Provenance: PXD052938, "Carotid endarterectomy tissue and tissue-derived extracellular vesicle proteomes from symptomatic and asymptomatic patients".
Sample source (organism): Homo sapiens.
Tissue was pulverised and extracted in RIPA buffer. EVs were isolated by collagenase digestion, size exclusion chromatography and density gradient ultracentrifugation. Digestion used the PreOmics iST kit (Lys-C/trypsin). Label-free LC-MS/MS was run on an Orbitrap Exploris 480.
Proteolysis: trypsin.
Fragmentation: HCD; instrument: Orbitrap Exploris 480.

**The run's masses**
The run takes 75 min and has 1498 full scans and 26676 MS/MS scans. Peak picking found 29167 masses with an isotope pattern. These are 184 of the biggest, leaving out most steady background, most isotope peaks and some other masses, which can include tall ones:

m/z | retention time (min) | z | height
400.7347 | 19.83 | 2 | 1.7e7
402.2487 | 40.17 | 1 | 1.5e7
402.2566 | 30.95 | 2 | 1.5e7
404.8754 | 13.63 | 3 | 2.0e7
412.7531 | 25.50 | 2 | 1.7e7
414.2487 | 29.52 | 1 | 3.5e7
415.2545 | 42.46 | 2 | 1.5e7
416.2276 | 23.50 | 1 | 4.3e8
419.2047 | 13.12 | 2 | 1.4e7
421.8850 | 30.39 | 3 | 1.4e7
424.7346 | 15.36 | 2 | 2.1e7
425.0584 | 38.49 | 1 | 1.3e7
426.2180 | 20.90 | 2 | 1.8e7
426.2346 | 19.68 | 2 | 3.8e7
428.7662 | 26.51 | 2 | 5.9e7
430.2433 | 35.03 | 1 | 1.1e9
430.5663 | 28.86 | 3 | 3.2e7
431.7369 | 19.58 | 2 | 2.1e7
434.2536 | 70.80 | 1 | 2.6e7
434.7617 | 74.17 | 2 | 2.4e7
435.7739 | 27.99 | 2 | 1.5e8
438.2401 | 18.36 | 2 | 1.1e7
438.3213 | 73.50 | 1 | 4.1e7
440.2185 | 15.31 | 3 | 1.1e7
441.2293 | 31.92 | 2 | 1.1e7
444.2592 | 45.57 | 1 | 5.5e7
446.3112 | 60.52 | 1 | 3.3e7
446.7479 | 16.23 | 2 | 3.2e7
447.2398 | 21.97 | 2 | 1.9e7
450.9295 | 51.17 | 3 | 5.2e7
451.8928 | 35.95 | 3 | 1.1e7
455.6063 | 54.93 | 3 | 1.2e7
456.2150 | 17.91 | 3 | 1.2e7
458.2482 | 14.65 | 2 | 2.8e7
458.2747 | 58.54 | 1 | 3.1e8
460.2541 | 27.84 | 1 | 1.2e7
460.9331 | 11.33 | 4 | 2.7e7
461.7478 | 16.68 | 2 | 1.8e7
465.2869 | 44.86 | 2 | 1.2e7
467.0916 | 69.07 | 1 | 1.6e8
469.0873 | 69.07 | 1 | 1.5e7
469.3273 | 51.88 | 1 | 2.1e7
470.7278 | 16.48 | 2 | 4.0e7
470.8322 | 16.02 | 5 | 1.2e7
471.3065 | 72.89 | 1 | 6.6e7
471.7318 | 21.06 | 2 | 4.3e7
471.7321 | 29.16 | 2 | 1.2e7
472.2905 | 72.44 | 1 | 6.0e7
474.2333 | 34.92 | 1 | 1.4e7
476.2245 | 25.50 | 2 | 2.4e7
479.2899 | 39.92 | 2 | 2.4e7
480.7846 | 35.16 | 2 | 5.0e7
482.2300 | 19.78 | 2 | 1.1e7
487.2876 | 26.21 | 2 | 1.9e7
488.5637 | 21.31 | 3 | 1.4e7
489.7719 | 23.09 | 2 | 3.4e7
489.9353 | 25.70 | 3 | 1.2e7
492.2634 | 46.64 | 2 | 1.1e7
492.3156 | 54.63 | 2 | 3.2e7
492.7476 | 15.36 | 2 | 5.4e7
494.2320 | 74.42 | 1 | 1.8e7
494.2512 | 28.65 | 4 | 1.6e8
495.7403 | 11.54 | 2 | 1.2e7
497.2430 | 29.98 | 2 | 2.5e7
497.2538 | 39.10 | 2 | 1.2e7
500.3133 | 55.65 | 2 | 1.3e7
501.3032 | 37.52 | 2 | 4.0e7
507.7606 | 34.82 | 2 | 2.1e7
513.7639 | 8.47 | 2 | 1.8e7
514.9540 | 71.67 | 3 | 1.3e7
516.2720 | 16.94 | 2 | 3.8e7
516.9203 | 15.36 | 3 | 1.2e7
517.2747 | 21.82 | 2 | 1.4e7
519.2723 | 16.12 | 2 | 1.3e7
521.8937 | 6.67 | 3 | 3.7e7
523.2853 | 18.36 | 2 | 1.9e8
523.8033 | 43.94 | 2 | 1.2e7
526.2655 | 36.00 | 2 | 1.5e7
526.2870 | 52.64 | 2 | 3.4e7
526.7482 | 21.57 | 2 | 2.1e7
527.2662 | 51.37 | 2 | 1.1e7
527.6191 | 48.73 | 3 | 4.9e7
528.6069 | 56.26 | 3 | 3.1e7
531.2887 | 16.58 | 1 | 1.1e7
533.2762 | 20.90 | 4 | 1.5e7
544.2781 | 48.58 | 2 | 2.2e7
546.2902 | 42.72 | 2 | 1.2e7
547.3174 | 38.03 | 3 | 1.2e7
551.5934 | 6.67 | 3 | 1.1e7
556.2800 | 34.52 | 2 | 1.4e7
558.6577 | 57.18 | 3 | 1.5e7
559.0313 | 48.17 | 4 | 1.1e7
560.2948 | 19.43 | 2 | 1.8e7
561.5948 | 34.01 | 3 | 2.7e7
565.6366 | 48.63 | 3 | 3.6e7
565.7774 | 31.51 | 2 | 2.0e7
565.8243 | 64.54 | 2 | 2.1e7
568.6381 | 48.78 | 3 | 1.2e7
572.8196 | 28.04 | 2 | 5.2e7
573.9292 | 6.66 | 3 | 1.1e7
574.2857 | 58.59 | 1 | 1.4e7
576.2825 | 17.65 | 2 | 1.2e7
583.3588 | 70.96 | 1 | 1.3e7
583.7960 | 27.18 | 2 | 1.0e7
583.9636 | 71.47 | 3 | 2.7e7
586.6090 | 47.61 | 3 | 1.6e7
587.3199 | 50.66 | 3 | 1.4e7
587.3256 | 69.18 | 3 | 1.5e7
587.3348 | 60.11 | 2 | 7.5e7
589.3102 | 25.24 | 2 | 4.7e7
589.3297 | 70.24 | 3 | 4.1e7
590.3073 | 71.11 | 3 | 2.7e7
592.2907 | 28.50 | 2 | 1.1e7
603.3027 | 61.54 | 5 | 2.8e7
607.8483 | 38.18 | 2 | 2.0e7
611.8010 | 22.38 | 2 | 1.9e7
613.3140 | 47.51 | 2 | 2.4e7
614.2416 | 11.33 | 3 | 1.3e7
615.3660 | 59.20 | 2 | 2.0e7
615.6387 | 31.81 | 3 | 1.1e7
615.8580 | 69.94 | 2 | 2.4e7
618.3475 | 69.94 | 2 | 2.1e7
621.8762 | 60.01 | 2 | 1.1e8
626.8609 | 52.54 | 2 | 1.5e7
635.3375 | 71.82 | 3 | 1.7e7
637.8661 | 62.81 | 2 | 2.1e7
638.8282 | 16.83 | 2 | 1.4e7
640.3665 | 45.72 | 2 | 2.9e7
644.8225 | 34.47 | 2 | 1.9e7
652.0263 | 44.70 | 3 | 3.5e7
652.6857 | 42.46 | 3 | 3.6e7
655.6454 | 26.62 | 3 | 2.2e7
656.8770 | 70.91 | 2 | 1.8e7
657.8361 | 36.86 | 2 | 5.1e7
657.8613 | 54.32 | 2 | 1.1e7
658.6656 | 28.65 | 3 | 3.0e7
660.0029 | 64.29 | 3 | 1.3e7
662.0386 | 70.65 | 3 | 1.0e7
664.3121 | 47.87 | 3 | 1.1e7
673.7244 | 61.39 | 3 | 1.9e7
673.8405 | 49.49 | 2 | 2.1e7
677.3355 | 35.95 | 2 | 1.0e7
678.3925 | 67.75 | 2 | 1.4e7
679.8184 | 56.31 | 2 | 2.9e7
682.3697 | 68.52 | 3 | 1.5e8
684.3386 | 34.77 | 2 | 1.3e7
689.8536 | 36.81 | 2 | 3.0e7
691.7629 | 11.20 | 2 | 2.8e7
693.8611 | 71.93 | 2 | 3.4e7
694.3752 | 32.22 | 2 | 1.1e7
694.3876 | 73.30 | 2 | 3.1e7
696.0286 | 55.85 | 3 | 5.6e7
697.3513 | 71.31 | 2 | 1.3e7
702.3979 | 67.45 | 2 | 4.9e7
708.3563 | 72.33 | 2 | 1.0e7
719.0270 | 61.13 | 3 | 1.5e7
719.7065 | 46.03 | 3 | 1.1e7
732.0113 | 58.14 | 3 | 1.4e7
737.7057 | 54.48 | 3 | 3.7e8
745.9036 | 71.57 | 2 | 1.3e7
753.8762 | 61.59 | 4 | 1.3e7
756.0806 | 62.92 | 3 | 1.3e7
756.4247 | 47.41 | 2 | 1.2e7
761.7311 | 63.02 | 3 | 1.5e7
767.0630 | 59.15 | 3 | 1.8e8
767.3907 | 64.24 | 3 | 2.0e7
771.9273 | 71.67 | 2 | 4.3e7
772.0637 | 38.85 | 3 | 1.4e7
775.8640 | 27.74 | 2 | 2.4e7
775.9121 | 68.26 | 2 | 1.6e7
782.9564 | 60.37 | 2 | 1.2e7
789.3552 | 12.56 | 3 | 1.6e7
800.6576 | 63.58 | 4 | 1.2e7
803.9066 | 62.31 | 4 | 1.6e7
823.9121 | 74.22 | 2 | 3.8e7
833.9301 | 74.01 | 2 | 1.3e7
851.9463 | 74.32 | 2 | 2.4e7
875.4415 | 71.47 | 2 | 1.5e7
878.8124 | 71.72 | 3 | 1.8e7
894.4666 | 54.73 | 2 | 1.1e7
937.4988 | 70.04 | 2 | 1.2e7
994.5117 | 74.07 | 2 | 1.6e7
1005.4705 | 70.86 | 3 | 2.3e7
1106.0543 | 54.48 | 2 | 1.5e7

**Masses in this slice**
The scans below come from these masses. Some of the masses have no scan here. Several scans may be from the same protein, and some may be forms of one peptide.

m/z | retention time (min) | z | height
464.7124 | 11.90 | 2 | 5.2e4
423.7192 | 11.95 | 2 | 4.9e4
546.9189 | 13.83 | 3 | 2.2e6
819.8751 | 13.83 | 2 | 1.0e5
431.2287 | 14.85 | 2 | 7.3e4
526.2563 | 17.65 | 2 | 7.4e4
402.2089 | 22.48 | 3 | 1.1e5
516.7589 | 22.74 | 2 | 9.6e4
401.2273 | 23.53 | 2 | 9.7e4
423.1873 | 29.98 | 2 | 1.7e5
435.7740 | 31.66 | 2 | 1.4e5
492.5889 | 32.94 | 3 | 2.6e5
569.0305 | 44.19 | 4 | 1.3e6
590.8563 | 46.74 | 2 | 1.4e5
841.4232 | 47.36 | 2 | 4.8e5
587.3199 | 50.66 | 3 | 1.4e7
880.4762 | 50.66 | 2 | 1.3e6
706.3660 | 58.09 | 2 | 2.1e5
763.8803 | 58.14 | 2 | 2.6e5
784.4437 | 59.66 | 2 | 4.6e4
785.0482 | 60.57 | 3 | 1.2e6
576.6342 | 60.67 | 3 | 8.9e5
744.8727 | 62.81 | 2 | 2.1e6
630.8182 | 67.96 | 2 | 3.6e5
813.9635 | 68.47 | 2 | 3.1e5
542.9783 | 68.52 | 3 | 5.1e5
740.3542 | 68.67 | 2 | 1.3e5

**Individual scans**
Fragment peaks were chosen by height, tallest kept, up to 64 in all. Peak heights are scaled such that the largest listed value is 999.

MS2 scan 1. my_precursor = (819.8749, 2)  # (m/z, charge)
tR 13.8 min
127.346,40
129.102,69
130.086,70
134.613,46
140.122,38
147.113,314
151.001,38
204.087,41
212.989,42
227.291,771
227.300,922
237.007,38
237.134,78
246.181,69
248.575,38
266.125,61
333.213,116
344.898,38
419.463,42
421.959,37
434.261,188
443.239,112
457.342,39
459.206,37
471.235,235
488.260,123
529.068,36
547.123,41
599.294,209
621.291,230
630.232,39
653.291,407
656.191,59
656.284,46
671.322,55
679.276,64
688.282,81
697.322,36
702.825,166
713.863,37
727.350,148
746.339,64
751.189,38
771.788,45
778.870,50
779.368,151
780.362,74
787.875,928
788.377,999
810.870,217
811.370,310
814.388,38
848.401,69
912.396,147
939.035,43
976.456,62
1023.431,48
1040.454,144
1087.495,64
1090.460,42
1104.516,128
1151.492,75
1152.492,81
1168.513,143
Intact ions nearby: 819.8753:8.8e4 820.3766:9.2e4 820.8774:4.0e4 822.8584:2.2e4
Ions assigned: 147.113 [y1 +K] | 246.181 [y2 +V] | 333.213 [y3 +S] | 434.261 [y4 +T] | 912.396 [y8] | 1040.454 [y9 +Q] | 1168.513 [y10 +Q] | 653.291 [y11(2+) +H] | 702.825 [y12(2+) +V] | 746.339 [y13(2+) +S] | 471.235 [b4] | 599.294 [b5 +Q] | 727.350 [b6 +Q] | 814.388 [b7 +S] | 1090.460 [b9 +EM[Oxidation]] | 129.102 [y1-H2O] | 130.086 [y1-NH3] | 848.401 [y8-CH4SO] | 976.456 [y9-CH4SO] | 1023.431 [y9-NH3] | 1104.516 [y10-CH4SO] | 1151.492 [y10-NH3] | 621.291 [y11-CH4SO(2+)] | 688.282 [b12-H2O(2+)] | 443.239 [a4] | 787.875 [prec-CH4SO(2+)] | 810.870 [prec-H2O(2+)] | 788.377 [prec-CH4SO(2+) M+1] | 811.370 [prec-H2O(2+) M+1] | 1152.492 [y10-NH3 M+1]
Best candidate: FSVHQQSEM[Oxidation]DTSVK
Confidence: 99%

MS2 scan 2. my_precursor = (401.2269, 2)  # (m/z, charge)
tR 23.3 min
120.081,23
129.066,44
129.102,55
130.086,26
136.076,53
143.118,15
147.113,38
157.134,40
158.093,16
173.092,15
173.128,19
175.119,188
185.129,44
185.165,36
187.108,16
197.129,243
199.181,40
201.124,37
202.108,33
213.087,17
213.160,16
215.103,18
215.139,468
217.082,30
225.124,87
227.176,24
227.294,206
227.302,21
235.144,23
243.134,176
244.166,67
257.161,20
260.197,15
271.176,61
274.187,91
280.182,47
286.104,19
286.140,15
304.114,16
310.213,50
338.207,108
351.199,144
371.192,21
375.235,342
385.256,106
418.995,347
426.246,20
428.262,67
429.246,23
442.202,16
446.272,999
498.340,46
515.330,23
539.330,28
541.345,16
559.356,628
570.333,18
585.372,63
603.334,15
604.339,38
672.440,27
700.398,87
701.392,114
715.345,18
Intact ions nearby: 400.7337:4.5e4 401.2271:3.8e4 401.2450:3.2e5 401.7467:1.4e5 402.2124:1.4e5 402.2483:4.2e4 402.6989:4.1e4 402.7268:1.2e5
Ions assigned: 175.119 [y1 +R] | 385.256 [y3 +PL] | 498.340 [y4 +L] | 585.372 [y5 +S] | 700.398 [y6 +N[Deamidated]] | 217.082 [b2 +TN[Deamidated]] | 304.114 [b3 +S] | 158.093 [y1-NH3] | 271.176 [y2-NH3] | 286.104 [b3-H2O]
Best candidate: TN[Deamidated]SLPLR
Confidence: 80%

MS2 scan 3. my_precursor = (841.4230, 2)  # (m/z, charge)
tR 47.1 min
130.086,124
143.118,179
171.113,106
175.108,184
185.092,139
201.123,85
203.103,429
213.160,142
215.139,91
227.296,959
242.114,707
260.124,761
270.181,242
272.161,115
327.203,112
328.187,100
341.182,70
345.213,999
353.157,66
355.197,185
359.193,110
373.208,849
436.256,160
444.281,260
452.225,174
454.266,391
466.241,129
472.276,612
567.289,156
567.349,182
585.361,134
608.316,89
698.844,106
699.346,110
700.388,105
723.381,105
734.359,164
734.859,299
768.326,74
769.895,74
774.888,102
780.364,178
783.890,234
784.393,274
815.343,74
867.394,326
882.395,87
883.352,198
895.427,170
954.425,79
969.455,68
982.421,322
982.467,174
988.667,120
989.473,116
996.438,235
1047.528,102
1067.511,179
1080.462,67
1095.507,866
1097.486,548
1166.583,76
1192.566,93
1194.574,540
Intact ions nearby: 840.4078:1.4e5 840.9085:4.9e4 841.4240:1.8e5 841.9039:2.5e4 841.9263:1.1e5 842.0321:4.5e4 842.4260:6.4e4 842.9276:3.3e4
Ions assigned: 215.139 [y2 +VP] | 466.241 [y4 +HN] | 567.289 [y5 +T] | 723.381 [y7 +GV] | 895.427 [y9 +GD] | 982.467 [y10 +S] | 1097.486 [y11 +D] | 203.103 [b2 +TT] | 260.124 [b3 +G] | 373.208 [b4 +I] | 472.276 [b5 +V] | 585.361 [b6 +L] | 700.388 [b7 +D] | 734.359 [b15(2+)] | 783.890 [b16(2+) +V] | 1080.462 [y11-NH3] | 1192.566 [y12-H2O] | 185.092 [b2-H2O] | 242.114 [b3-H2O] | 355.197 [b4-H2O] | 454.266 [b5-H2O] | 567.349 [b6-H2O] | 774.888 [b16-H2O(2+)] | 175.108 [a2] | 345.213 [a4] | 444.281 [a5] | 143.118 [int(GI-CO)] | 171.113 [int(GI)] | 201.123 [int(VT)] | 213.160 [int(IV)] | 270.181 [int(GIV)] | 272.161 [int(TGI)] | 328.187 [int(VLD)] | 353.157 [int(THN)] | 452.225 [int(VTHN)] | 784.393 [b16(2+) M+1]
Best candidate: TTGIVLDSGDGVTHNVP
Confidence: 99%

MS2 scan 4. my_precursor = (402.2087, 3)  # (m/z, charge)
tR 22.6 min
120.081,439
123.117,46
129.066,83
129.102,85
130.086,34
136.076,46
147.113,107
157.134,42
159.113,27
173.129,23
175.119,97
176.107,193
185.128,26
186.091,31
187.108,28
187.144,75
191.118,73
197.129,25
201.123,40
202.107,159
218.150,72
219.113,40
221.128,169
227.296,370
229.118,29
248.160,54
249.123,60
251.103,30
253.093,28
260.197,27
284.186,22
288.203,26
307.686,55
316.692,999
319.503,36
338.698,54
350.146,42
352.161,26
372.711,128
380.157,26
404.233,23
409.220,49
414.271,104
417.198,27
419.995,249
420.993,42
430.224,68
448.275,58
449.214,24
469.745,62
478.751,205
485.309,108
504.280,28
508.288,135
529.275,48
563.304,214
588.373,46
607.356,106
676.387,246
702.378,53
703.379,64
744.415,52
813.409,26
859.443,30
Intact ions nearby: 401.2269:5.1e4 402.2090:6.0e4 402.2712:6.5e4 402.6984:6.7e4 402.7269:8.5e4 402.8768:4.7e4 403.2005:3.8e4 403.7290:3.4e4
Ions assigned: 175.119 [y1 +R] | 409.220 [y3 +YA] | 508.288 [y4 +V] | 607.356 [y5 +V] | 744.415 [y6 +H] | 372.711 [y6(2+)] | 859.443 [y7 +D] | 430.224 [y7(2+)] | 478.751 [y8(2+) +P] | 319.503 [y8(3+)] | 529.275 [y9(2+) +T] | 249.123 [b2 +FT] | 469.745 [y8-H2O(2+)] | 221.128 [a2] | 350.146 [int(PDH)] | 352.161 [int(DHV)] | 449.214 [int(PDHV)] | 120.081 [F immonium] | 136.076 [Y immonium]
Best candidate: FTPDHVVYAR
Confidence: 99%

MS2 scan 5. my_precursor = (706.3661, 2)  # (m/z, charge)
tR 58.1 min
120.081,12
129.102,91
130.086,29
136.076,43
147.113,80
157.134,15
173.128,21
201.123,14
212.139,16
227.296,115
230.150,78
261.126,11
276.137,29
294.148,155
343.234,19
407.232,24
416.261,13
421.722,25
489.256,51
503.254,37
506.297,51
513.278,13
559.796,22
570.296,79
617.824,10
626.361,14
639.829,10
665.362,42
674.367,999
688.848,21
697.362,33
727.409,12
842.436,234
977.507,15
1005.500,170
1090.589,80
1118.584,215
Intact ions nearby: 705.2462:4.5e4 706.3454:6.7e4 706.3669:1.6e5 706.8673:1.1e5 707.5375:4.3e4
Ions assigned: 147.113 [y1 +K] | 294.148 [y2 +M[Oxidation]] | 407.232 [y3 +L] | 570.296 [y4 +Y] | 513.278 [b5] | 626.361 [b6 +L] | 727.409 [b7 +T] | 842.436 [b8 +D] | 421.722 [b8(2+)] | 1005.500 [b9 +Y] | 503.254 [b9(2+)] | 1118.584 [b10 +L] | 559.796 [b10(2+)] | 129.102 [y1-H2O] | 130.086 [y1-NH3] | 230.150 [y2-CH4SO] | 276.137 [y2-H2O] | 343.234 [y3-CH4SO] | 506.297 [y4-CH4SO] | 157.134 [a2] | 977.507 [a9] | 1090.589 [a10] | 674.367 [prec-CH4SO(2+)] | 697.362 [prec-H2O(2+)] | 261.126 [int(LM[Oxidation])] | 136.076 [Y immonium]
Best candidate: LAGRDLTDYLM[Oxidation]K
Confidence: 99%

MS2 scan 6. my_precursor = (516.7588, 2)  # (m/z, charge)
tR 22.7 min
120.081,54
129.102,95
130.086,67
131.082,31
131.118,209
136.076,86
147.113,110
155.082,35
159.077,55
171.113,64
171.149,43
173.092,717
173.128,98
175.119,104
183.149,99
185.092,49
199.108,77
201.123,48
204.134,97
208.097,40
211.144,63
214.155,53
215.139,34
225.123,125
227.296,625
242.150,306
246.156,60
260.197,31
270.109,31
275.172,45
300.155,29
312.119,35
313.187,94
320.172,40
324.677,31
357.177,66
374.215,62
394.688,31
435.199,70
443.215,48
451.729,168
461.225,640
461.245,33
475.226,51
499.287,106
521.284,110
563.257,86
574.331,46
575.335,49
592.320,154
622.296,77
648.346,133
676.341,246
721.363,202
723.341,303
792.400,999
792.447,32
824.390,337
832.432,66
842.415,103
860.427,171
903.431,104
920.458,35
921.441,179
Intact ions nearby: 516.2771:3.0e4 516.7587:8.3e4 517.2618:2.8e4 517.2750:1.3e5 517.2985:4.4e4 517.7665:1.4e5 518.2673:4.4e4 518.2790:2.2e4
Ions assigned: 173.092 [y2 +PG] | 357.177 [y4 +PS] | 320.172 [b2 +YR] | 435.199 [b3 +D] | 563.257 [b4 +Q] | 676.341 [b5 +I] | 860.427 [b7 +PS] | 155.082 [y2-H2O] | 842.415 [b7-H2O] | 648.346 [a5] | 832.432 [a7] | 136.076 [Y immonium]
Best candidate: YRDQIPSPG
Confidence: 98%

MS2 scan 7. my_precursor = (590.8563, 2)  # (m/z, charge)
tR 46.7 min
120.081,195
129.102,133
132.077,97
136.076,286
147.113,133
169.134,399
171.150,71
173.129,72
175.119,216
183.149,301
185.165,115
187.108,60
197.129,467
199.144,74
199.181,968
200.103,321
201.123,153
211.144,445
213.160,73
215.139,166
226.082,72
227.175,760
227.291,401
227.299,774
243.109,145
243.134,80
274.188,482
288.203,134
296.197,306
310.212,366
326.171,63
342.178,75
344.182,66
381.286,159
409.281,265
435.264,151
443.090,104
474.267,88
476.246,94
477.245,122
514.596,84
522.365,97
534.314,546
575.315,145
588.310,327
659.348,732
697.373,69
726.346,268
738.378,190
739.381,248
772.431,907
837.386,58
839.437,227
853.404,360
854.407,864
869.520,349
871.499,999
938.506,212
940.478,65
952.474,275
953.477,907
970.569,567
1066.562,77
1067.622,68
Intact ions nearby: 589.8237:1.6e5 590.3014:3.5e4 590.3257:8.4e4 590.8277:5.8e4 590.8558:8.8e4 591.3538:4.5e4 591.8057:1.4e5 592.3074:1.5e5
Ions assigned: 175.119 [y1 +R] | 288.203 [y2 +I] | 474.267 [y4 +GQ[Deamidated]] | 588.310 [y5 +N] | 659.348 [y6 +A] | 772.431 [y7 +L] | 871.499 [y8 +V] | 970.569 [y9 +V] | 1067.622 [y10 +P] | 534.314 [y10(2+)] | 211.144 [b2 +LP] | 310.212 [b3 +V] | 409.281 [b4 +V] | 522.365 [b5 +L] | 183.149 [a2] | 381.286 [a4] | 243.109 [int(ANG)] | 296.197 [int(PVV)]
Best candidate: LPVVLANGQ[Deamidated]IR
Confidence: 70%
Lower-ranked matches: LPVVLAN[Deamidated]GQIR (25%)

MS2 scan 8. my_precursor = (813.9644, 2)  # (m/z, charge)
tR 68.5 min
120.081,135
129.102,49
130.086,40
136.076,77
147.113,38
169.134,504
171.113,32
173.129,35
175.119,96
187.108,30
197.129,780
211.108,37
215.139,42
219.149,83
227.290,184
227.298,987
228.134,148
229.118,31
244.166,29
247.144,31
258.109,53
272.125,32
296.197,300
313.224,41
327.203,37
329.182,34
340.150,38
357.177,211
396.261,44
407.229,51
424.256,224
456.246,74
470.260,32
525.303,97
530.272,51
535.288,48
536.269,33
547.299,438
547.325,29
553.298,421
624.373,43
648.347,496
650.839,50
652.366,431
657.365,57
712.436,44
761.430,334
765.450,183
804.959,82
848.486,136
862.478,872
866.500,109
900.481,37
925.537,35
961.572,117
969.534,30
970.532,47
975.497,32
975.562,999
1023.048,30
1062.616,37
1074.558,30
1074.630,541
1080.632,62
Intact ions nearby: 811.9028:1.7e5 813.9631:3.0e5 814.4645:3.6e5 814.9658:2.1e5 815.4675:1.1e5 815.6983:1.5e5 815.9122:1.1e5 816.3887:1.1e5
Ions assigned: 175.119 [y1 +R] | 547.299 [y4 +PFQ] | 648.347 [y5 +T] | 761.430 [y6 +I] | 862.478 [y7 +T] | 975.562 [y8 +L] | 1074.630 [y9 +V] | 197.129 [b2 +PV] | 296.197 [b3 +V] | 424.256 [b4 +Q] | 553.298 [b5 +E] | 652.366 [b6 +V] | 765.450 [b7 +L] | 866.500 [b8 +T] | 1080.632 [b10 +IT] | 530.272 [y4-NH3] | 657.365 [y11-H2O(2+)] | 407.229 [b4-NH3] | 535.288 [b5-H2O] | 536.269 [b5-NH3] | 848.486 [b8-H2O] | 961.572 [b9-H2O] | 1062.616 [b10-H2O] | 169.134 [a2] | 396.261 [a4] | 525.303 [a5] | 624.373 [a6] | 804.959 [prec-H2O(2+)] | 211.108 [int(EV-H2O)] | 215.139 [int(LT)] | 228.134 [int(VQ)] | 229.118 [int(EV)] | 258.109 [int(QE)] | 327.203 [int(VVQ)] | 357.177 [int(VQE)] | 456.246 [int(VVQE)] | 470.260 [int(QEVL)] | 120.081 [F immonium]
Best candidate: PVVQEVLTITPFQR
Confidence: 99%

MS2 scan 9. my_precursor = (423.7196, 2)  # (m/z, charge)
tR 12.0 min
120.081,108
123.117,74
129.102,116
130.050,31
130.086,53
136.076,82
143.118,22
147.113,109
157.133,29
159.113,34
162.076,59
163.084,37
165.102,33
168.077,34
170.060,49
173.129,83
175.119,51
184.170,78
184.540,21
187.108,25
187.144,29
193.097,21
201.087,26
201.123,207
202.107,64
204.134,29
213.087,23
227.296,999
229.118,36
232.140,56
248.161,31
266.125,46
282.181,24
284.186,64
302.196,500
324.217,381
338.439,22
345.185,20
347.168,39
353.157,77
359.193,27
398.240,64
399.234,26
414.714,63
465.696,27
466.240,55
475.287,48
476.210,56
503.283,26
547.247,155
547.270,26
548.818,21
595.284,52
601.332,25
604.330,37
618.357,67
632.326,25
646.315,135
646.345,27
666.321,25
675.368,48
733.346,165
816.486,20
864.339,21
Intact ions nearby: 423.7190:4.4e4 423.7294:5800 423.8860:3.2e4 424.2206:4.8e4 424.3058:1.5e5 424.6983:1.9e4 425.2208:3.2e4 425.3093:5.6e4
Ions assigned: 175.119 [y1 +R] | 232.140 [y2 +G] | 347.168 [y3 +D] | 476.210 [y4 +E] | 547.247 [y5 +A] | 646.315 [y6 +V] | 733.346 [y7 +S] | 201.123 [b2 +IS] | 282.181 [b3-H2O] | 173.129 [a2] | 414.714 [prec-H2O(2+)]
Best candidate: ISVAEDGR
Confidence: 99%

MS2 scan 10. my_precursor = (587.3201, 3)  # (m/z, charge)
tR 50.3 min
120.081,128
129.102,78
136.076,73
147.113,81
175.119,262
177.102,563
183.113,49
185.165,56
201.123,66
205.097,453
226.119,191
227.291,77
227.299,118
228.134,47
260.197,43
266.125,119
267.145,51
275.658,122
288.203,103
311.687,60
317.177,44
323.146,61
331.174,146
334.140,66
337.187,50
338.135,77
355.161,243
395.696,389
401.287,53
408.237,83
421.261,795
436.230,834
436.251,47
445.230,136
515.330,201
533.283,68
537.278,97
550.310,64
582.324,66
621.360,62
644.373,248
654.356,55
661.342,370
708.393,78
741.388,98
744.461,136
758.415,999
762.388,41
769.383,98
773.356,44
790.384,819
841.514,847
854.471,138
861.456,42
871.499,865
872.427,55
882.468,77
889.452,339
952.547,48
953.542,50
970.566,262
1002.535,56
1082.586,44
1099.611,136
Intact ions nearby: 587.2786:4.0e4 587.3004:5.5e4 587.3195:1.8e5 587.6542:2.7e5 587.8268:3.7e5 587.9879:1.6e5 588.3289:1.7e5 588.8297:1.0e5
Ions assigned: 175.119 [y1 +R] | 288.203 [y2 +L] | 401.287 [y3 +L] | 515.330 [y4 +N] | 644.373 [y5 +E] | 758.415 [y6 +N] | 871.499 [y7 +L] | 436.251 [y7(2+)] | 970.566 [y8 +V] | 1099.611 [y9 +E] | 550.310 [y9(2+)] | 266.125 [b2 +HQ] | 323.146 [b3 +G] | 436.230 [b4 +L] | 533.283 [b5 +P] | 267.145 [b5(2+)] | 661.342 [b6 +Q] | 331.174 [b6(2+)] | 790.384 [b7 +E] | 395.696 [b7(2+)] | 889.452 [b8 +V] | 445.230 [b8(2+)] | 1002.535 [b9 +L] | 741.388 [y6-NH3] | 854.471 [y7-NH3] | 953.542 [y8-NH3] | 1082.586 [y9-NH3] | 654.356 [y11-NH3(2+)] | 773.356 [b7-NH3] | 872.427 [b8-NH3] | 408.237 [a4] | 762.388 [a7] | 861.456 [a8] | 226.119 [int(PQ)] | 228.134 [int(LN)] | 355.161 [int(PQE)]
Best candidate: HQGLPQEVLNENLLR
Confidence: 99%

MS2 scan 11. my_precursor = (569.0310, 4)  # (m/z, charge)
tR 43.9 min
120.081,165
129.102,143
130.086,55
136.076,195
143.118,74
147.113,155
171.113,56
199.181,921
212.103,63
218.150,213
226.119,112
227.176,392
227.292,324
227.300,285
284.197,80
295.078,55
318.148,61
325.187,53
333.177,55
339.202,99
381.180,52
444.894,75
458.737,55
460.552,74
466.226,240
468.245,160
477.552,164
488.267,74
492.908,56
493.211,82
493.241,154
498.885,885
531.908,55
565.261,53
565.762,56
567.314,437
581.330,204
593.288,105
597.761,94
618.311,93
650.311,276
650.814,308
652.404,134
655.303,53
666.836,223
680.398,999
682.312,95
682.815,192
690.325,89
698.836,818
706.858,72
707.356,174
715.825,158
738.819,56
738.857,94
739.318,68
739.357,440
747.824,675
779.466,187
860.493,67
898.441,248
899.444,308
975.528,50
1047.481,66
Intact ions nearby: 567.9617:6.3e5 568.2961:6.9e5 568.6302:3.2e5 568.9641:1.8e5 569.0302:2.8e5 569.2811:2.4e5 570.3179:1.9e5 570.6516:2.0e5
Ions assigned: 147.113 [y1 +K] | 381.180 [y3 +SM[Oxidation]] | 458.737 [y7(2+)] | 747.824 [y12(2+)] | 498.885 [y12(3+)] | 531.908 [y13(3+) +V] | 650.311 [y16(3+) +LEI] | 325.187 [b3 +VPQ] | 567.314 [b5 +LE] | 680.398 [b6 +I] | 779.466 [b7 +V] | 129.102 [y1-H2O] | 130.086 [y1-NH3] | 899.444 [y7-NH3] | 593.288 [y10-H3PO4(2+)] | 698.836 [y12-H3PO4(2+)] | 715.825 [y12-CH4SO(2+)] | 738.819 [y12-H2O(2+)] | 652.404 [a6] | 212.103 [int(PN)] | 226.119 [int(PQ)] | 339.202 [int(PQL)] | 468.245 [int(PQLE)] | 581.330 [int(PQLEI)] | 739.318 [y12-H2O(2+) M+1]
Best candidate: VPQLEIVPNS[Phospho]AEERLHSM[Oxidation]K
Confidence: 85%

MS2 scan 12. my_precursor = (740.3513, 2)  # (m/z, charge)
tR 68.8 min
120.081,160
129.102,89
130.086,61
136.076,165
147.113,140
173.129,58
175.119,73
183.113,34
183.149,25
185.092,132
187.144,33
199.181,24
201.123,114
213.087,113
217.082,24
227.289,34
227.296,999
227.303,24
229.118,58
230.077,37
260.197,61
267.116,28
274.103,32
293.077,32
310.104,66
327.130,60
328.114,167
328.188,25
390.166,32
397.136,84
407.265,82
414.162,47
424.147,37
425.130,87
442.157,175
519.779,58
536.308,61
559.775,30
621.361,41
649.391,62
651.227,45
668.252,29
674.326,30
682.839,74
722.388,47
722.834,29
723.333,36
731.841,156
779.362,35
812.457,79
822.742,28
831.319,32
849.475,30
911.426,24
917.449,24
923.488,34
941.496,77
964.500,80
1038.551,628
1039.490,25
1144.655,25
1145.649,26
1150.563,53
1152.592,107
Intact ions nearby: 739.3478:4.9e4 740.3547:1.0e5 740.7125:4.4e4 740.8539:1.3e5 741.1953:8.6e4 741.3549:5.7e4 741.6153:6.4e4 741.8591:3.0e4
Ions assigned: 147.113 [y1 +K] | 260.197 [y2 +L] | 407.265 [y3 +F] | 536.308 [y4 +E] | 649.391 [y5 +L] | 812.457 [y6 +Y] | 941.496 [y7 +E] | 1038.551 [y8 +P] | 519.779 [y8(2+)] | 1152.592 [y9 +N] | 682.839 [y11(2+) +PD] | 213.087 [b2 +DP] | 328.114 [b3 +D] | 442.157 [b4 +N] | 668.252 [b6 +PE] | 831.319 [b7 +Y] | 129.102 [y1-H2O] | 130.086 [y1-NH3] | 923.488 [y7-H2O] | 674.326 [y11-NH3(2+)] | 310.104 [b3-H2O] | 424.147 [b4-H2O] | 425.130 [b4-NH3] | 651.227 [b6-NH3] | 185.092 [a2] | 414.162 [a4] | 731.841 [prec-NH3(2+)] | 230.077 [int(DN)] | 327.130 [int(PDN)] | 390.166 [int(PEY)] | 779.362 [int(PEYLEF)] | 120.081 [F immonium] | 136.076 [Y immonium]
Best candidate: DPDNPEYLEFLK
Confidence: 99%

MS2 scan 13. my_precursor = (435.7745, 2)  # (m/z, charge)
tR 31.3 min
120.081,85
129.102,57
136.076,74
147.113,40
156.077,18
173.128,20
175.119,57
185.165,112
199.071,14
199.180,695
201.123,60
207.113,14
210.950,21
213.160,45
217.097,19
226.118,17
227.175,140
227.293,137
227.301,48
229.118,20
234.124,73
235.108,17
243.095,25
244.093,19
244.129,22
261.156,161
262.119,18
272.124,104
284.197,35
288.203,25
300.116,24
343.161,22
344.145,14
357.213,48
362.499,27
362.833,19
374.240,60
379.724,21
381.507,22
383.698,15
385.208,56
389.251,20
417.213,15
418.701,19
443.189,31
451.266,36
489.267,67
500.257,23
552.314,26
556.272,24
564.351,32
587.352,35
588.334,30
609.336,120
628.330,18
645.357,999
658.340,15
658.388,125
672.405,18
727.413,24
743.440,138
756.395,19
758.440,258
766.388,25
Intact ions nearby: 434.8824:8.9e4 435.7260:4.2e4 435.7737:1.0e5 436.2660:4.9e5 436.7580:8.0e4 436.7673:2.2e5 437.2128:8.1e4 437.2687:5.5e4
Ions assigned: 175.119 [y1 +R] | 288.203 [y2 +I] | 587.352 [y5 +AVE] | 658.388 [y6 +A] | 213.160 [b2 +VL] | 284.197 [b3 +A] | 185.165 [a2]
Best candidate: VLAAVEIR
Confidence: 35%

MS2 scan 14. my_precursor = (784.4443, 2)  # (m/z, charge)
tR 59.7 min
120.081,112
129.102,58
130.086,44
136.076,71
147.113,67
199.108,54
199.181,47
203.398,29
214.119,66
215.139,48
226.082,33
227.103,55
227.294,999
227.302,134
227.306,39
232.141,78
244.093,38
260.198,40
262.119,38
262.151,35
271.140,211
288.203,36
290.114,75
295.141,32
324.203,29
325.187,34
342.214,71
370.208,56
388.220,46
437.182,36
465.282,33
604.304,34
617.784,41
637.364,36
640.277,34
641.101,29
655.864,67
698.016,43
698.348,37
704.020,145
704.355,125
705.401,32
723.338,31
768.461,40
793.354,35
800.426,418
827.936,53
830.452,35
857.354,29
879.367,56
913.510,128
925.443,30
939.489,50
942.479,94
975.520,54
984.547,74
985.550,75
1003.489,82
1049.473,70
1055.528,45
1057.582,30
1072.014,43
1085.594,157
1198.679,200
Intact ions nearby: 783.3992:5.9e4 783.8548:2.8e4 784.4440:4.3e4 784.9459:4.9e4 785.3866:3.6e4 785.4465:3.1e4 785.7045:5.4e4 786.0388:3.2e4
Ions assigned: 232.141 [y2 +GR] | 604.304 [y6] | 800.426 [y8 +PV] | 913.510 [y9 +L] | 984.547 [y10 +A] | 1085.594 [y11 +T] | 1198.679 [y12 +L] | 214.119 [b2 +VN] | 271.140 [b3 +G] | 370.208 [b4 +V] | 768.461 [b8] | 465.282 [b5-H2O] | 637.364 [b7-H2O] | 342.214 [a4] | 244.093 [int(ADG)] | 985.550 [y10 M+1]
Best candidate: VNGVLTALPVSVADGR
Confidence: 99%

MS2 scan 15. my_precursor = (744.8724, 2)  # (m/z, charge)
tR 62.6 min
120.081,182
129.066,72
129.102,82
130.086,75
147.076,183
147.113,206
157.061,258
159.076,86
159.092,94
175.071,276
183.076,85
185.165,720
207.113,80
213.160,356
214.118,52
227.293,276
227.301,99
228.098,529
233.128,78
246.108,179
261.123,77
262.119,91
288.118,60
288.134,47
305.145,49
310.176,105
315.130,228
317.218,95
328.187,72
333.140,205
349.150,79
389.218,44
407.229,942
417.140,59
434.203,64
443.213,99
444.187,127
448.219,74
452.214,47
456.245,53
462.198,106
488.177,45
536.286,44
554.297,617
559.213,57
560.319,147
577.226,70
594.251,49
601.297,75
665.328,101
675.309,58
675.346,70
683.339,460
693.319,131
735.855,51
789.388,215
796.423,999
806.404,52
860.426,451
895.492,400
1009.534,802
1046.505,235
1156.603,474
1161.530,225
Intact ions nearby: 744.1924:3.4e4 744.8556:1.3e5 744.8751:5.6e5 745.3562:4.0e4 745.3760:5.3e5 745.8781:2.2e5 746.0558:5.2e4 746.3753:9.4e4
Ions assigned: 147.113 [y1 +K] | 310.176 [y2 +Y] | 407.229 [y3 +P] | 554.297 [y4 +F] | 683.339 [y5 +E] | 796.423 [y6 +I] | 895.492 [y7 +V] | 1009.534 [y8 +N] | 1156.603 [y9 +F] | 175.071 [b2 +SS] | 246.108 [b3 +A] | 333.140 [b4 +S] | 594.251 [b6 +FN] | 693.319 [b7 +V] | 806.404 [b8 +I] | 129.102 [y1-H2O] | 130.086 [y1-NH3] | 389.218 [y3-H2O] | 536.286 [y4-H2O] | 665.328 [y5-H2O] | 157.061 [b2-H2O] | 228.098 [b3-H2O] | 315.130 [b4-H2O] | 462.198 [b5-H2O] | 577.226 [b6-NH3] | 675.309 [b7-H2O] | 147.076 [a2] | 305.145 [a4] | 159.076 [int(SA)] | 214.118 [int(NV)] | 233.128 [int(PY-CO)] | 261.123 [int(PY)] | 262.119 [int(FN)] | 349.150 [int(SFN)] | 448.219 [int(SFNV)] | 456.245 [int(NVIE)] | 120.081 [F immonium]
Best candidate: SSASFNVIEFPYK
Confidence: 99%
Probably co-isolated: IVDDWANDGWGLK/2 at m/z 744.86, with 213.160 [b2] | 317.218 [y3] | 328.187 [b3] | 443.213 [b4] | 560.319 [y5] | 675.346 [y6] | 789.388 [y7] | 860.426 [y8] | 1046.505 [y9] | 1161.530 [y10]

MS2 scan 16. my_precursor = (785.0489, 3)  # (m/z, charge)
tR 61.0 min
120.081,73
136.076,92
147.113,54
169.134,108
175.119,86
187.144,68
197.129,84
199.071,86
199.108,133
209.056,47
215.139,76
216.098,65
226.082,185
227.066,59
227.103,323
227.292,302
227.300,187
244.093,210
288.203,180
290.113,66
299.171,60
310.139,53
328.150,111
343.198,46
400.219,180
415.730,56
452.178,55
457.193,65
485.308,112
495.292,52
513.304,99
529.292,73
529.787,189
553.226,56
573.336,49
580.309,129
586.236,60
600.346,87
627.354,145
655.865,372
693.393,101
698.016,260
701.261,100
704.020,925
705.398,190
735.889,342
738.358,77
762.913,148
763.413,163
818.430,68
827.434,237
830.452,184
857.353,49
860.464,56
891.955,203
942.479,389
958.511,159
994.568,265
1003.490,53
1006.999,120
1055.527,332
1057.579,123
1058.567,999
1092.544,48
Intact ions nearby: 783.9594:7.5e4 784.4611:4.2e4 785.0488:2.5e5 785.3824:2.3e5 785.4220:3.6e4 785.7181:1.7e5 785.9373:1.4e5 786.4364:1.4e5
Ions assigned: 175.119 [y1 +R] | 288.203 [y2 +L] | 580.309 [y4 +YE] | 693.393 [y5 +I] | 830.452 [y6 +H] | 415.730 [y6(2+)] | 958.511 [y7 +Q] | 1057.579 [y8 +V] | 529.292 [y8(2+)] | 627.354 [y10(2+) +PV] | 655.865 [y11(2+) +G] | 705.398 [y12(2+) +V] | 762.913 [y13(2+) +D] | 827.434 [y14(2+) +E] | 891.955 [y15(2+) +E] | 942.479 [y16(2+) +T] | 1006.999 [y17(2+) +E] | 1055.527 [y18(2+) +P] | 704.020 [y18(3+)] | 244.093 [b2 +EN] | 400.219 [y3-NH3] | 818.430 [y14-H2O(2+)] | 226.082 [b2-H2O] | 227.066 [b2-NH3] | 452.178 [b4-H2O] | 553.226 [b5-H2O] | 216.098 [a2] | 169.134 [int(PV-CO)] | 197.129 [int(PV)] | 199.108 [int(PE-CO)] | 227.103 [int(PE)] | 310.139 [int(PET-H2O)] | 328.150 [int(PET)] | 457.193 [int(PETE)] | 586.236 [int(PETEE)] | 701.261 [int(PETEED)] | 136.076 [Y immonium] | 763.413 [y13(2+) M+1]
Best candidate: ENPETEEDVGPVVQHIYELR
Confidence: 99%

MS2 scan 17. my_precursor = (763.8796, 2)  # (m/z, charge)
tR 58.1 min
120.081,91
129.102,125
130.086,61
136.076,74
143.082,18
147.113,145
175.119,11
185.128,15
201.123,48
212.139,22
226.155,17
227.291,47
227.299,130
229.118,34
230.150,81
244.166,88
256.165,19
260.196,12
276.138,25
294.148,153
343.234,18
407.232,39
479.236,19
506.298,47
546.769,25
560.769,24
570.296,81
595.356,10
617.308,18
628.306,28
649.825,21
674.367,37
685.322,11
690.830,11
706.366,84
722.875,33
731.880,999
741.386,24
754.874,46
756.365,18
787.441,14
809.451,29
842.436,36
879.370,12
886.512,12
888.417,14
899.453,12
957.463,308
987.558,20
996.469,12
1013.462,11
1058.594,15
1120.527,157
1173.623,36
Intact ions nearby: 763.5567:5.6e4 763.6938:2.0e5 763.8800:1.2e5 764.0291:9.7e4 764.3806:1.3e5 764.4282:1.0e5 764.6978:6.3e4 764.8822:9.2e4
Compared with scan 5, the neutral mass is about 115.03 Da heavier. Recurring here: scan 5's y1, y2, y3 and y4. Moved by the same mass, divided by the ion's charge: scan 5's b5 to 628.306 (b6 here), b6 to 741.386 (b7 here), b7 to 842.436 (b8 here), b8 to 957.463 (b9 here), b8(2+) to 479.236 (b9(2+) here).
Ions assigned: 147.113 [y1 +K] | 294.148 [y2 +M[Oxidation]] | 407.232 [y3 +L] | 570.296 [y4 +Y] | 685.322 [y5 +D] | 899.453 [y7 +LT] | 649.825 [y11(2+)] | 706.366 [y12(2+) +L] | 229.118 [b2 +DL] | 628.306 [b6] | 741.386 [b7 +L] | 842.436 [b8 +T] | 957.463 [b9 +D] | 479.236 [b9(2+)] | 1120.527 [b10 +Y] | 560.769 [b10(2+)] | 617.308 [b11(2+) +L] | 690.830 [b12(2+) +M[Oxidation]] | 129.102 [y1-H2O] | 130.086 [y1-NH3] | 230.150 [y2-CH4SO] | 276.138 [y2-H2O] | 343.234 [y3-CH4SO] | 506.298 [y4-CH4SO] | 996.469 [y8-H2O] | 674.367 [y12-CH4SO(2+)] | 201.123 [a2] | 731.880 [prec-CH4SO(2+)] | 754.874 [prec-H2O(2+)] | 185.128 [int(LA)] | 136.076 [Y immonium]
Best candidate: DLAGRDLTDYLM[Oxidation]K
Confidence: 99%

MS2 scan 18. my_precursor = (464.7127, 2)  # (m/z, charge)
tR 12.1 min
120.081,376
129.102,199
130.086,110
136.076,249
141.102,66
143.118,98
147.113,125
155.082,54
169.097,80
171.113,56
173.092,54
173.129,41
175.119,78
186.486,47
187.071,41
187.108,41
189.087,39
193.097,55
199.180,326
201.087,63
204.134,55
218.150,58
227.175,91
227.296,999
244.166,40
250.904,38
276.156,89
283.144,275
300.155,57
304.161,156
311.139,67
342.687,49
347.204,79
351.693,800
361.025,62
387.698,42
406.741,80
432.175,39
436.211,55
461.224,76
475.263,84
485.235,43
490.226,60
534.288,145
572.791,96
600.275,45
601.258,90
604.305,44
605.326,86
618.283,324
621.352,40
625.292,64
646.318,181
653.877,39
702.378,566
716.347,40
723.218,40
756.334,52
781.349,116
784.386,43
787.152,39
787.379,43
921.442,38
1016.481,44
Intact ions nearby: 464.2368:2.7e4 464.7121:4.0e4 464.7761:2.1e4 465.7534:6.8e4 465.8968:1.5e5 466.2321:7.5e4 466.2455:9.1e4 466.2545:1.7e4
Ions assigned: 175.119 [y1 +R] | 304.161 [y2 +E] | 490.226 [y4 +AD] | 618.283 [y5 +Q] | 781.349 [y6 +Y] | 311.139 [b2 +FY] | 600.275 [y5-H2O] | 601.258 [y5-NH3] | 283.144 [a2] | 120.081 [F immonium] | 136.076 [Y immonium]
Best candidate: FYQADER
Confidence: 99%

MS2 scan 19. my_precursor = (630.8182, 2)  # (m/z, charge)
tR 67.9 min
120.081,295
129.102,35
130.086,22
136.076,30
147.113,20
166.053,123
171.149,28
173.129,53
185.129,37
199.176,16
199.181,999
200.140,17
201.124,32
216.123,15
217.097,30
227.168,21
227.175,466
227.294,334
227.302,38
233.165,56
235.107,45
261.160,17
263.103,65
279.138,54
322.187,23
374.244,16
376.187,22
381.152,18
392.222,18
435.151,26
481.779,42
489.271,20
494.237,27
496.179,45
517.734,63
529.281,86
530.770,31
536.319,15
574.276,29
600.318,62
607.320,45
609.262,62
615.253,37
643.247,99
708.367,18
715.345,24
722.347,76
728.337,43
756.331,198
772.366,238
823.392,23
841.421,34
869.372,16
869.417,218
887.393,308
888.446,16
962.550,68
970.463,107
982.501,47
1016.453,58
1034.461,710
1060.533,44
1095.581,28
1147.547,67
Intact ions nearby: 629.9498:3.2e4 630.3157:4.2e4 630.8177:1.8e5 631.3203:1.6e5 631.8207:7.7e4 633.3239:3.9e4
Ions assigned: 166.053 [y1 +M[Oxidation]] | 279.138 [y2 +L] | 392.222 [y3 +L] | 529.281 [y4 +H] | 600.318 [y5 +A] | 715.345 [y6 +D] | 772.366 [y7 +G] | 887.393 [y8 +D] | 1034.461 [y9 +F] | 517.734 [y9(2+)] | 1147.547 [y10 +L] | 574.276 [y10(2+)] | 227.175 [b2 +LL] | 374.244 [b3 +F] | 489.271 [b4 +D] | 869.417 [b8] | 982.501 [b9 +L] | 1095.581 [b10 +L] | 536.319 [y5-CH4SO] | 708.367 [y7-CH4SO] | 823.392 [y8-CH4SO] | 970.463 [y9-CH4SO] | 1016.453 [y9-H2O] | 199.181 [a2] | 841.421 [a8] | 233.165 [int(LF-CO)] | 235.107 [int(FD-CO)] | 261.160 [int(LF)] | 263.103 [int(FD)] | 322.187 [int(AHL)] | 376.187 [int(LFD)] | 381.152 [int(GDAH)] | 435.151 [int(FDGD)] | 120.081 [F immonium]
Best candidate: LLFDGDAHLLM[Oxidation]
Confidence: 99%

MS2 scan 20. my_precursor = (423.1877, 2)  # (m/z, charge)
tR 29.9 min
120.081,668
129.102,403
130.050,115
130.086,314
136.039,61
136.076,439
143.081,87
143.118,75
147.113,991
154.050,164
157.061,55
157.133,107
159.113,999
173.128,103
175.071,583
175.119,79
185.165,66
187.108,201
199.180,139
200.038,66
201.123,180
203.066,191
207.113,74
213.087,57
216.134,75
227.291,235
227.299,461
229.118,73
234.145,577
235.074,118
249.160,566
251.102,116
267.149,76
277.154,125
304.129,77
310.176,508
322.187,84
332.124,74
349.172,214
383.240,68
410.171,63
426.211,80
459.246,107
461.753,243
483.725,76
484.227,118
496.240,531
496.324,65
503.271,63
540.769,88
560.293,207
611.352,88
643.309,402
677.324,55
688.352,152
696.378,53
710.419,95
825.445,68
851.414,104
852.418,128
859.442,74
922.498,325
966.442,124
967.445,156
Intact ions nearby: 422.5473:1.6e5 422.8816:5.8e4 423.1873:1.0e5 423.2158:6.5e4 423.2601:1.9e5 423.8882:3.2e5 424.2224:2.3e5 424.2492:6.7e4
Ions assigned: 147.113 [y1 +K] | 234.145 [y2 +S] | 349.172 [y3 +D] | 496.240 [y4 +F] | 643.309 [y5 +F] | 203.066 [b2 +DS] | 129.102 [y1-H2O] | 130.086 [y1-NH3] | 216.134 [y2-H2O] | 332.124 [b3-H2O] | 175.071 [a2] | 410.171 [int(FFD)] | 120.081 [F immonium]
Best candidate: DSFFDSK
Confidence: 99%
Probably co-isolated: SVIDYQTHFR/3 at m/z 422.55, with 175.119 [y1] | 187.108 [b2] | 322.187 [y2] | 459.246 [y3] | 560.293 [y4] | 688.352 [y5] | 851.414 [y6] | 966.442 [y7]

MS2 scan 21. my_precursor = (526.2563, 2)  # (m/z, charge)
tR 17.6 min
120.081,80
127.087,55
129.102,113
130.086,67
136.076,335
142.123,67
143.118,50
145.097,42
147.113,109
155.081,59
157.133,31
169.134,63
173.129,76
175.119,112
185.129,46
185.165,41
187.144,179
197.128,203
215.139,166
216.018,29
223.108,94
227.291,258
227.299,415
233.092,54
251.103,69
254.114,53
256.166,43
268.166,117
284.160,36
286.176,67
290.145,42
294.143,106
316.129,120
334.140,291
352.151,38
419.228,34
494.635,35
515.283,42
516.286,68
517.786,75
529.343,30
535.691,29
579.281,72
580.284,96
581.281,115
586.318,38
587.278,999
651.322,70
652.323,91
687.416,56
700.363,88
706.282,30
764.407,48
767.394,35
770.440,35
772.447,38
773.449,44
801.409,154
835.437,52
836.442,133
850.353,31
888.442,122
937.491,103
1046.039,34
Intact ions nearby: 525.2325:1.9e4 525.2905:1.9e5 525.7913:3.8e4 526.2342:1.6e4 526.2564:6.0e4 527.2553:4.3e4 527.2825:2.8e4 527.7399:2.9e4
Ions assigned: 175.119 [y1 +R] | 290.145 [y2 +D] | 587.278 [y5 +PAE] | 294.143 [y5(2+)] | 700.363 [y6 +L] | 801.409 [y7 +T] | 888.442 [y8 +S] | 251.103 [b2 +YS] | 352.151 [b3 +T] | 233.092 [b2-H2O] | 334.140 [b3-H2O] | 223.108 [a2] | 136.076 [Y immonium]
Best candidate: YSTLPAEDR
Confidence: 99%

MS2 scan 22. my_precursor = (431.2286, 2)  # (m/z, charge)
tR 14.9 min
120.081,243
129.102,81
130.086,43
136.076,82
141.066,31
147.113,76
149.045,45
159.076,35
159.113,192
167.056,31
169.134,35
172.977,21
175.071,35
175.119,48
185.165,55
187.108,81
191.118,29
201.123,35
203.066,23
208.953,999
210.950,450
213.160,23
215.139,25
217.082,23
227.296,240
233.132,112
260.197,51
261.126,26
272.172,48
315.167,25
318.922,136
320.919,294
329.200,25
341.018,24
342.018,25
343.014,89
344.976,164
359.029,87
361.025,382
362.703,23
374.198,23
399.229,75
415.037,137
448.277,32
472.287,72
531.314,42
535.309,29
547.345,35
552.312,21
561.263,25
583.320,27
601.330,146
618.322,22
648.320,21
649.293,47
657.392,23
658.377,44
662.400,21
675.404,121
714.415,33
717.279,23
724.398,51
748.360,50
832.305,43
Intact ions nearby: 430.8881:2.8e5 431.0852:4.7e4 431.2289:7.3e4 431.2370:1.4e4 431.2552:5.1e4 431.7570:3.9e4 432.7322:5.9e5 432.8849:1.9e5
Ions assigned: 175.119 [y1 +R] | 272.172 [y2 +P] | 472.287 [y4 +TV] | 601.330 [y5 +E] | 714.415 [y6 +L] | 261.126 [b2 +M[Oxidation]L] | 583.320 [y5-H2O] | 233.132 [a2] | 399.229 [prec-CH4SO(2+)]
Best candidate: M[Oxidation]LETVPR
Confidence: 80%

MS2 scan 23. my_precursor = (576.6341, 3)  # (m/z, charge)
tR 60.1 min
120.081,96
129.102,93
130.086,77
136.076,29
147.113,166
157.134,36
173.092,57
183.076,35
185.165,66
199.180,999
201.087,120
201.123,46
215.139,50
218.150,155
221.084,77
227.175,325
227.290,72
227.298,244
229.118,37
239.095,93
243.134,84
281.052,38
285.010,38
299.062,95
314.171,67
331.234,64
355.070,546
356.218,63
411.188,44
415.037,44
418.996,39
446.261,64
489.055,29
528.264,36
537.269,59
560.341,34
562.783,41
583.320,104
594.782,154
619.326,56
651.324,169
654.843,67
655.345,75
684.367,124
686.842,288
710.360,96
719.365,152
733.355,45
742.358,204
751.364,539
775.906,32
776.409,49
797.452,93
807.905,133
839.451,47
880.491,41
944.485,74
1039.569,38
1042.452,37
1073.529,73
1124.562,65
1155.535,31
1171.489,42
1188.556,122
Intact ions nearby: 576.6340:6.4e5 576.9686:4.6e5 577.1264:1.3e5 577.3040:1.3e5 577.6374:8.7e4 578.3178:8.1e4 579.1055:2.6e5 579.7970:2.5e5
Ions assigned: 147.113 [y1 +K] | 218.150 [y2 +A] | 331.234 [y3 +I] | 446.261 [y4 +D] | 583.320 [y5 +H] | 684.367 [y6 +T] | 797.452 [y7 +L] | 944.485 [y8 +M[Oxidation]] | 1073.529 [y9 +E] | 537.269 [y9(2+)] | 1188.556 [y10 +D] | 594.782 [y10(2+)] | 651.324 [y11(2+) +L] | 686.842 [y12(2+) +A] | 751.364 [y13(2+) +E] | 807.905 [y14(2+) +L] | 227.175 [b2 +LL] | 356.218 [b3 +E] | 129.102 [y1-H2O] | 130.086 [y1-NH3] | 201.123 [y2-NH3] | 880.491 [y8-CH4SO] | 528.264 [y9-H2O(2+)] | 1124.562 [y10-CH4SO] | 562.783 [y10-CH4SO(2+)] | 619.326 [y11-CH4SO(2+)] | 654.843 [y12-CH4SO(2+)] | 719.365 [y13-CH4SO(2+)] | 742.358 [y13-H2O(2+)] | 775.906 [y14-CH4SO(2+)] | 199.180 [a2] | 173.092 [int(EA-CO)] | 183.076 [int(EA-H2O)] | 201.087 [int(EA)] | 215.139 [int(LT)] | 229.118 [int(LD)] | 243.134 [int(LE)] | 314.171 [int(LEA)] | 655.345 [y12-CH4SO(2+) M+1] | 776.409 [y14-CH4SO(2+) M+1]
Best candidate: LLEALDEM[Oxidation]LTHDIAK
Confidence: 99%

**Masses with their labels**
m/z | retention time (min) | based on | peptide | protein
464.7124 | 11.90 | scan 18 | FYQADER | SCARB2
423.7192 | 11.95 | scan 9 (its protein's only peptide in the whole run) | ISVAEDGR | GJA4 (rests on one peptide)
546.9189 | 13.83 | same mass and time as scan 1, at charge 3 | FSVHQQSEM[Oxidation]DTSVK | ITGAV
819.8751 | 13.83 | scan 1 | FSVHQQSEM[Oxidation]DTSVK | ITGAV
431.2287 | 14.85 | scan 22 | M[Oxidation]LETVPR (uncertain) | HLA-DRB1 (or a close relative), if the peptide is right
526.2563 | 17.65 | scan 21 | YSTLPAEDR | ANO1
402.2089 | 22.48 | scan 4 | FTPDHVVYAR | CAVIN1
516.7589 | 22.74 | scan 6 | YRDQIPSPG | ATP1B3
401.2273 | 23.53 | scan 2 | TN[Deamidated]SLPLR (uncertain) | PLXNB2 (or a close relative), if the peptide is right
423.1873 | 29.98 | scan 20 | DSFFDSK | ANO1
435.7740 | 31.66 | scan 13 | VLAAVEIR (only a guess) | ITGAV, if the peptide is right
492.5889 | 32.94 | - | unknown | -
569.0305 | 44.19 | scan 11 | VPQLEIVPNS[Phospho]AEERLHSM[Oxidation]K | CSN1S1 of Bos taurus, a contaminant
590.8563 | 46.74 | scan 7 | LPVVLANGQ[Deamidated]IR (site uncertain) | FCGBP
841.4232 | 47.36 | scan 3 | TTGIVLDSGDGVTHNVP | ACTA2 (or a close relative)
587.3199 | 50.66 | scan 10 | HQGLPQEVLNENLLR | CSN1S1 of Bos taurus, a contaminant
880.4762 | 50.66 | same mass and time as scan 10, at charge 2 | HQGLPQEVLNENLLR | CSN1S1 of Bos taurus, a contaminant
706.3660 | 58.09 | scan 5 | LAGRDLTDYLM[Oxidation]K | ACTA2 (or a close relative)
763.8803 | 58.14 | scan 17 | DLAGRDLTDYLM[Oxidation]K | ACTA2 (or a close relative)
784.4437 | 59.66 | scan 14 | VNGVLTALPVSVADGR | FCGBP
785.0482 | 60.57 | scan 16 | ENPETEEDVGPVVQHIYELR | ITGAV
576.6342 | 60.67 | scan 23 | LLEALDEM[Oxidation]LTHDIAK | EHD2
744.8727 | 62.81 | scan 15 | SSASFNVIEFPYK | ITGAV
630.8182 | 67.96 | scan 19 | LLFDGDAHLLM[Oxidation] | FCGBP
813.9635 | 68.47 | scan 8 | PVVQEVLTITPFQR | C6
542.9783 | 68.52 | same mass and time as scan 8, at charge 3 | PVVQEVLTITPFQR | C6
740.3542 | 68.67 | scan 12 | DPDNPEYLEFLK | NPR1

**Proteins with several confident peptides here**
- Scans 1, 15 and 16: 3 peptides of Integrin alpha-V (ITGAV, P06756). These scans cover residues 729-742, 794-813 and 952-964 of its 1048 residues. Scan 13 may belong here too.
- Scans 3, 5 and 17: 3 peptides of Actin, aortic smooth muscle (ACTA2, P62736). These scans cover residues 150-166 and 181-193 of its 377 residues. Each could also come from a close relative.
- Scans 7, 14 and 19: 3 peptides of IgGFc-binding protein (FCGBP, Q9Y6R7). These scans cover residues 1338-1348, 1756-1771 and 4962-4972 of its 5405 residues.
- Scans 10 and 11: 2 peptides of Alpha-S1-casein (CSN1S1, P02662, Bos taurus), a common contaminant. These scans cover residues 23-37 and 121-139 of its 214 residues.
- Scans 20 and 21: 2 peptides of Anoctamin-1 (ANO1, Q5XXA6). These scans cover residues 7-15 and 238-244 of its 986 residues.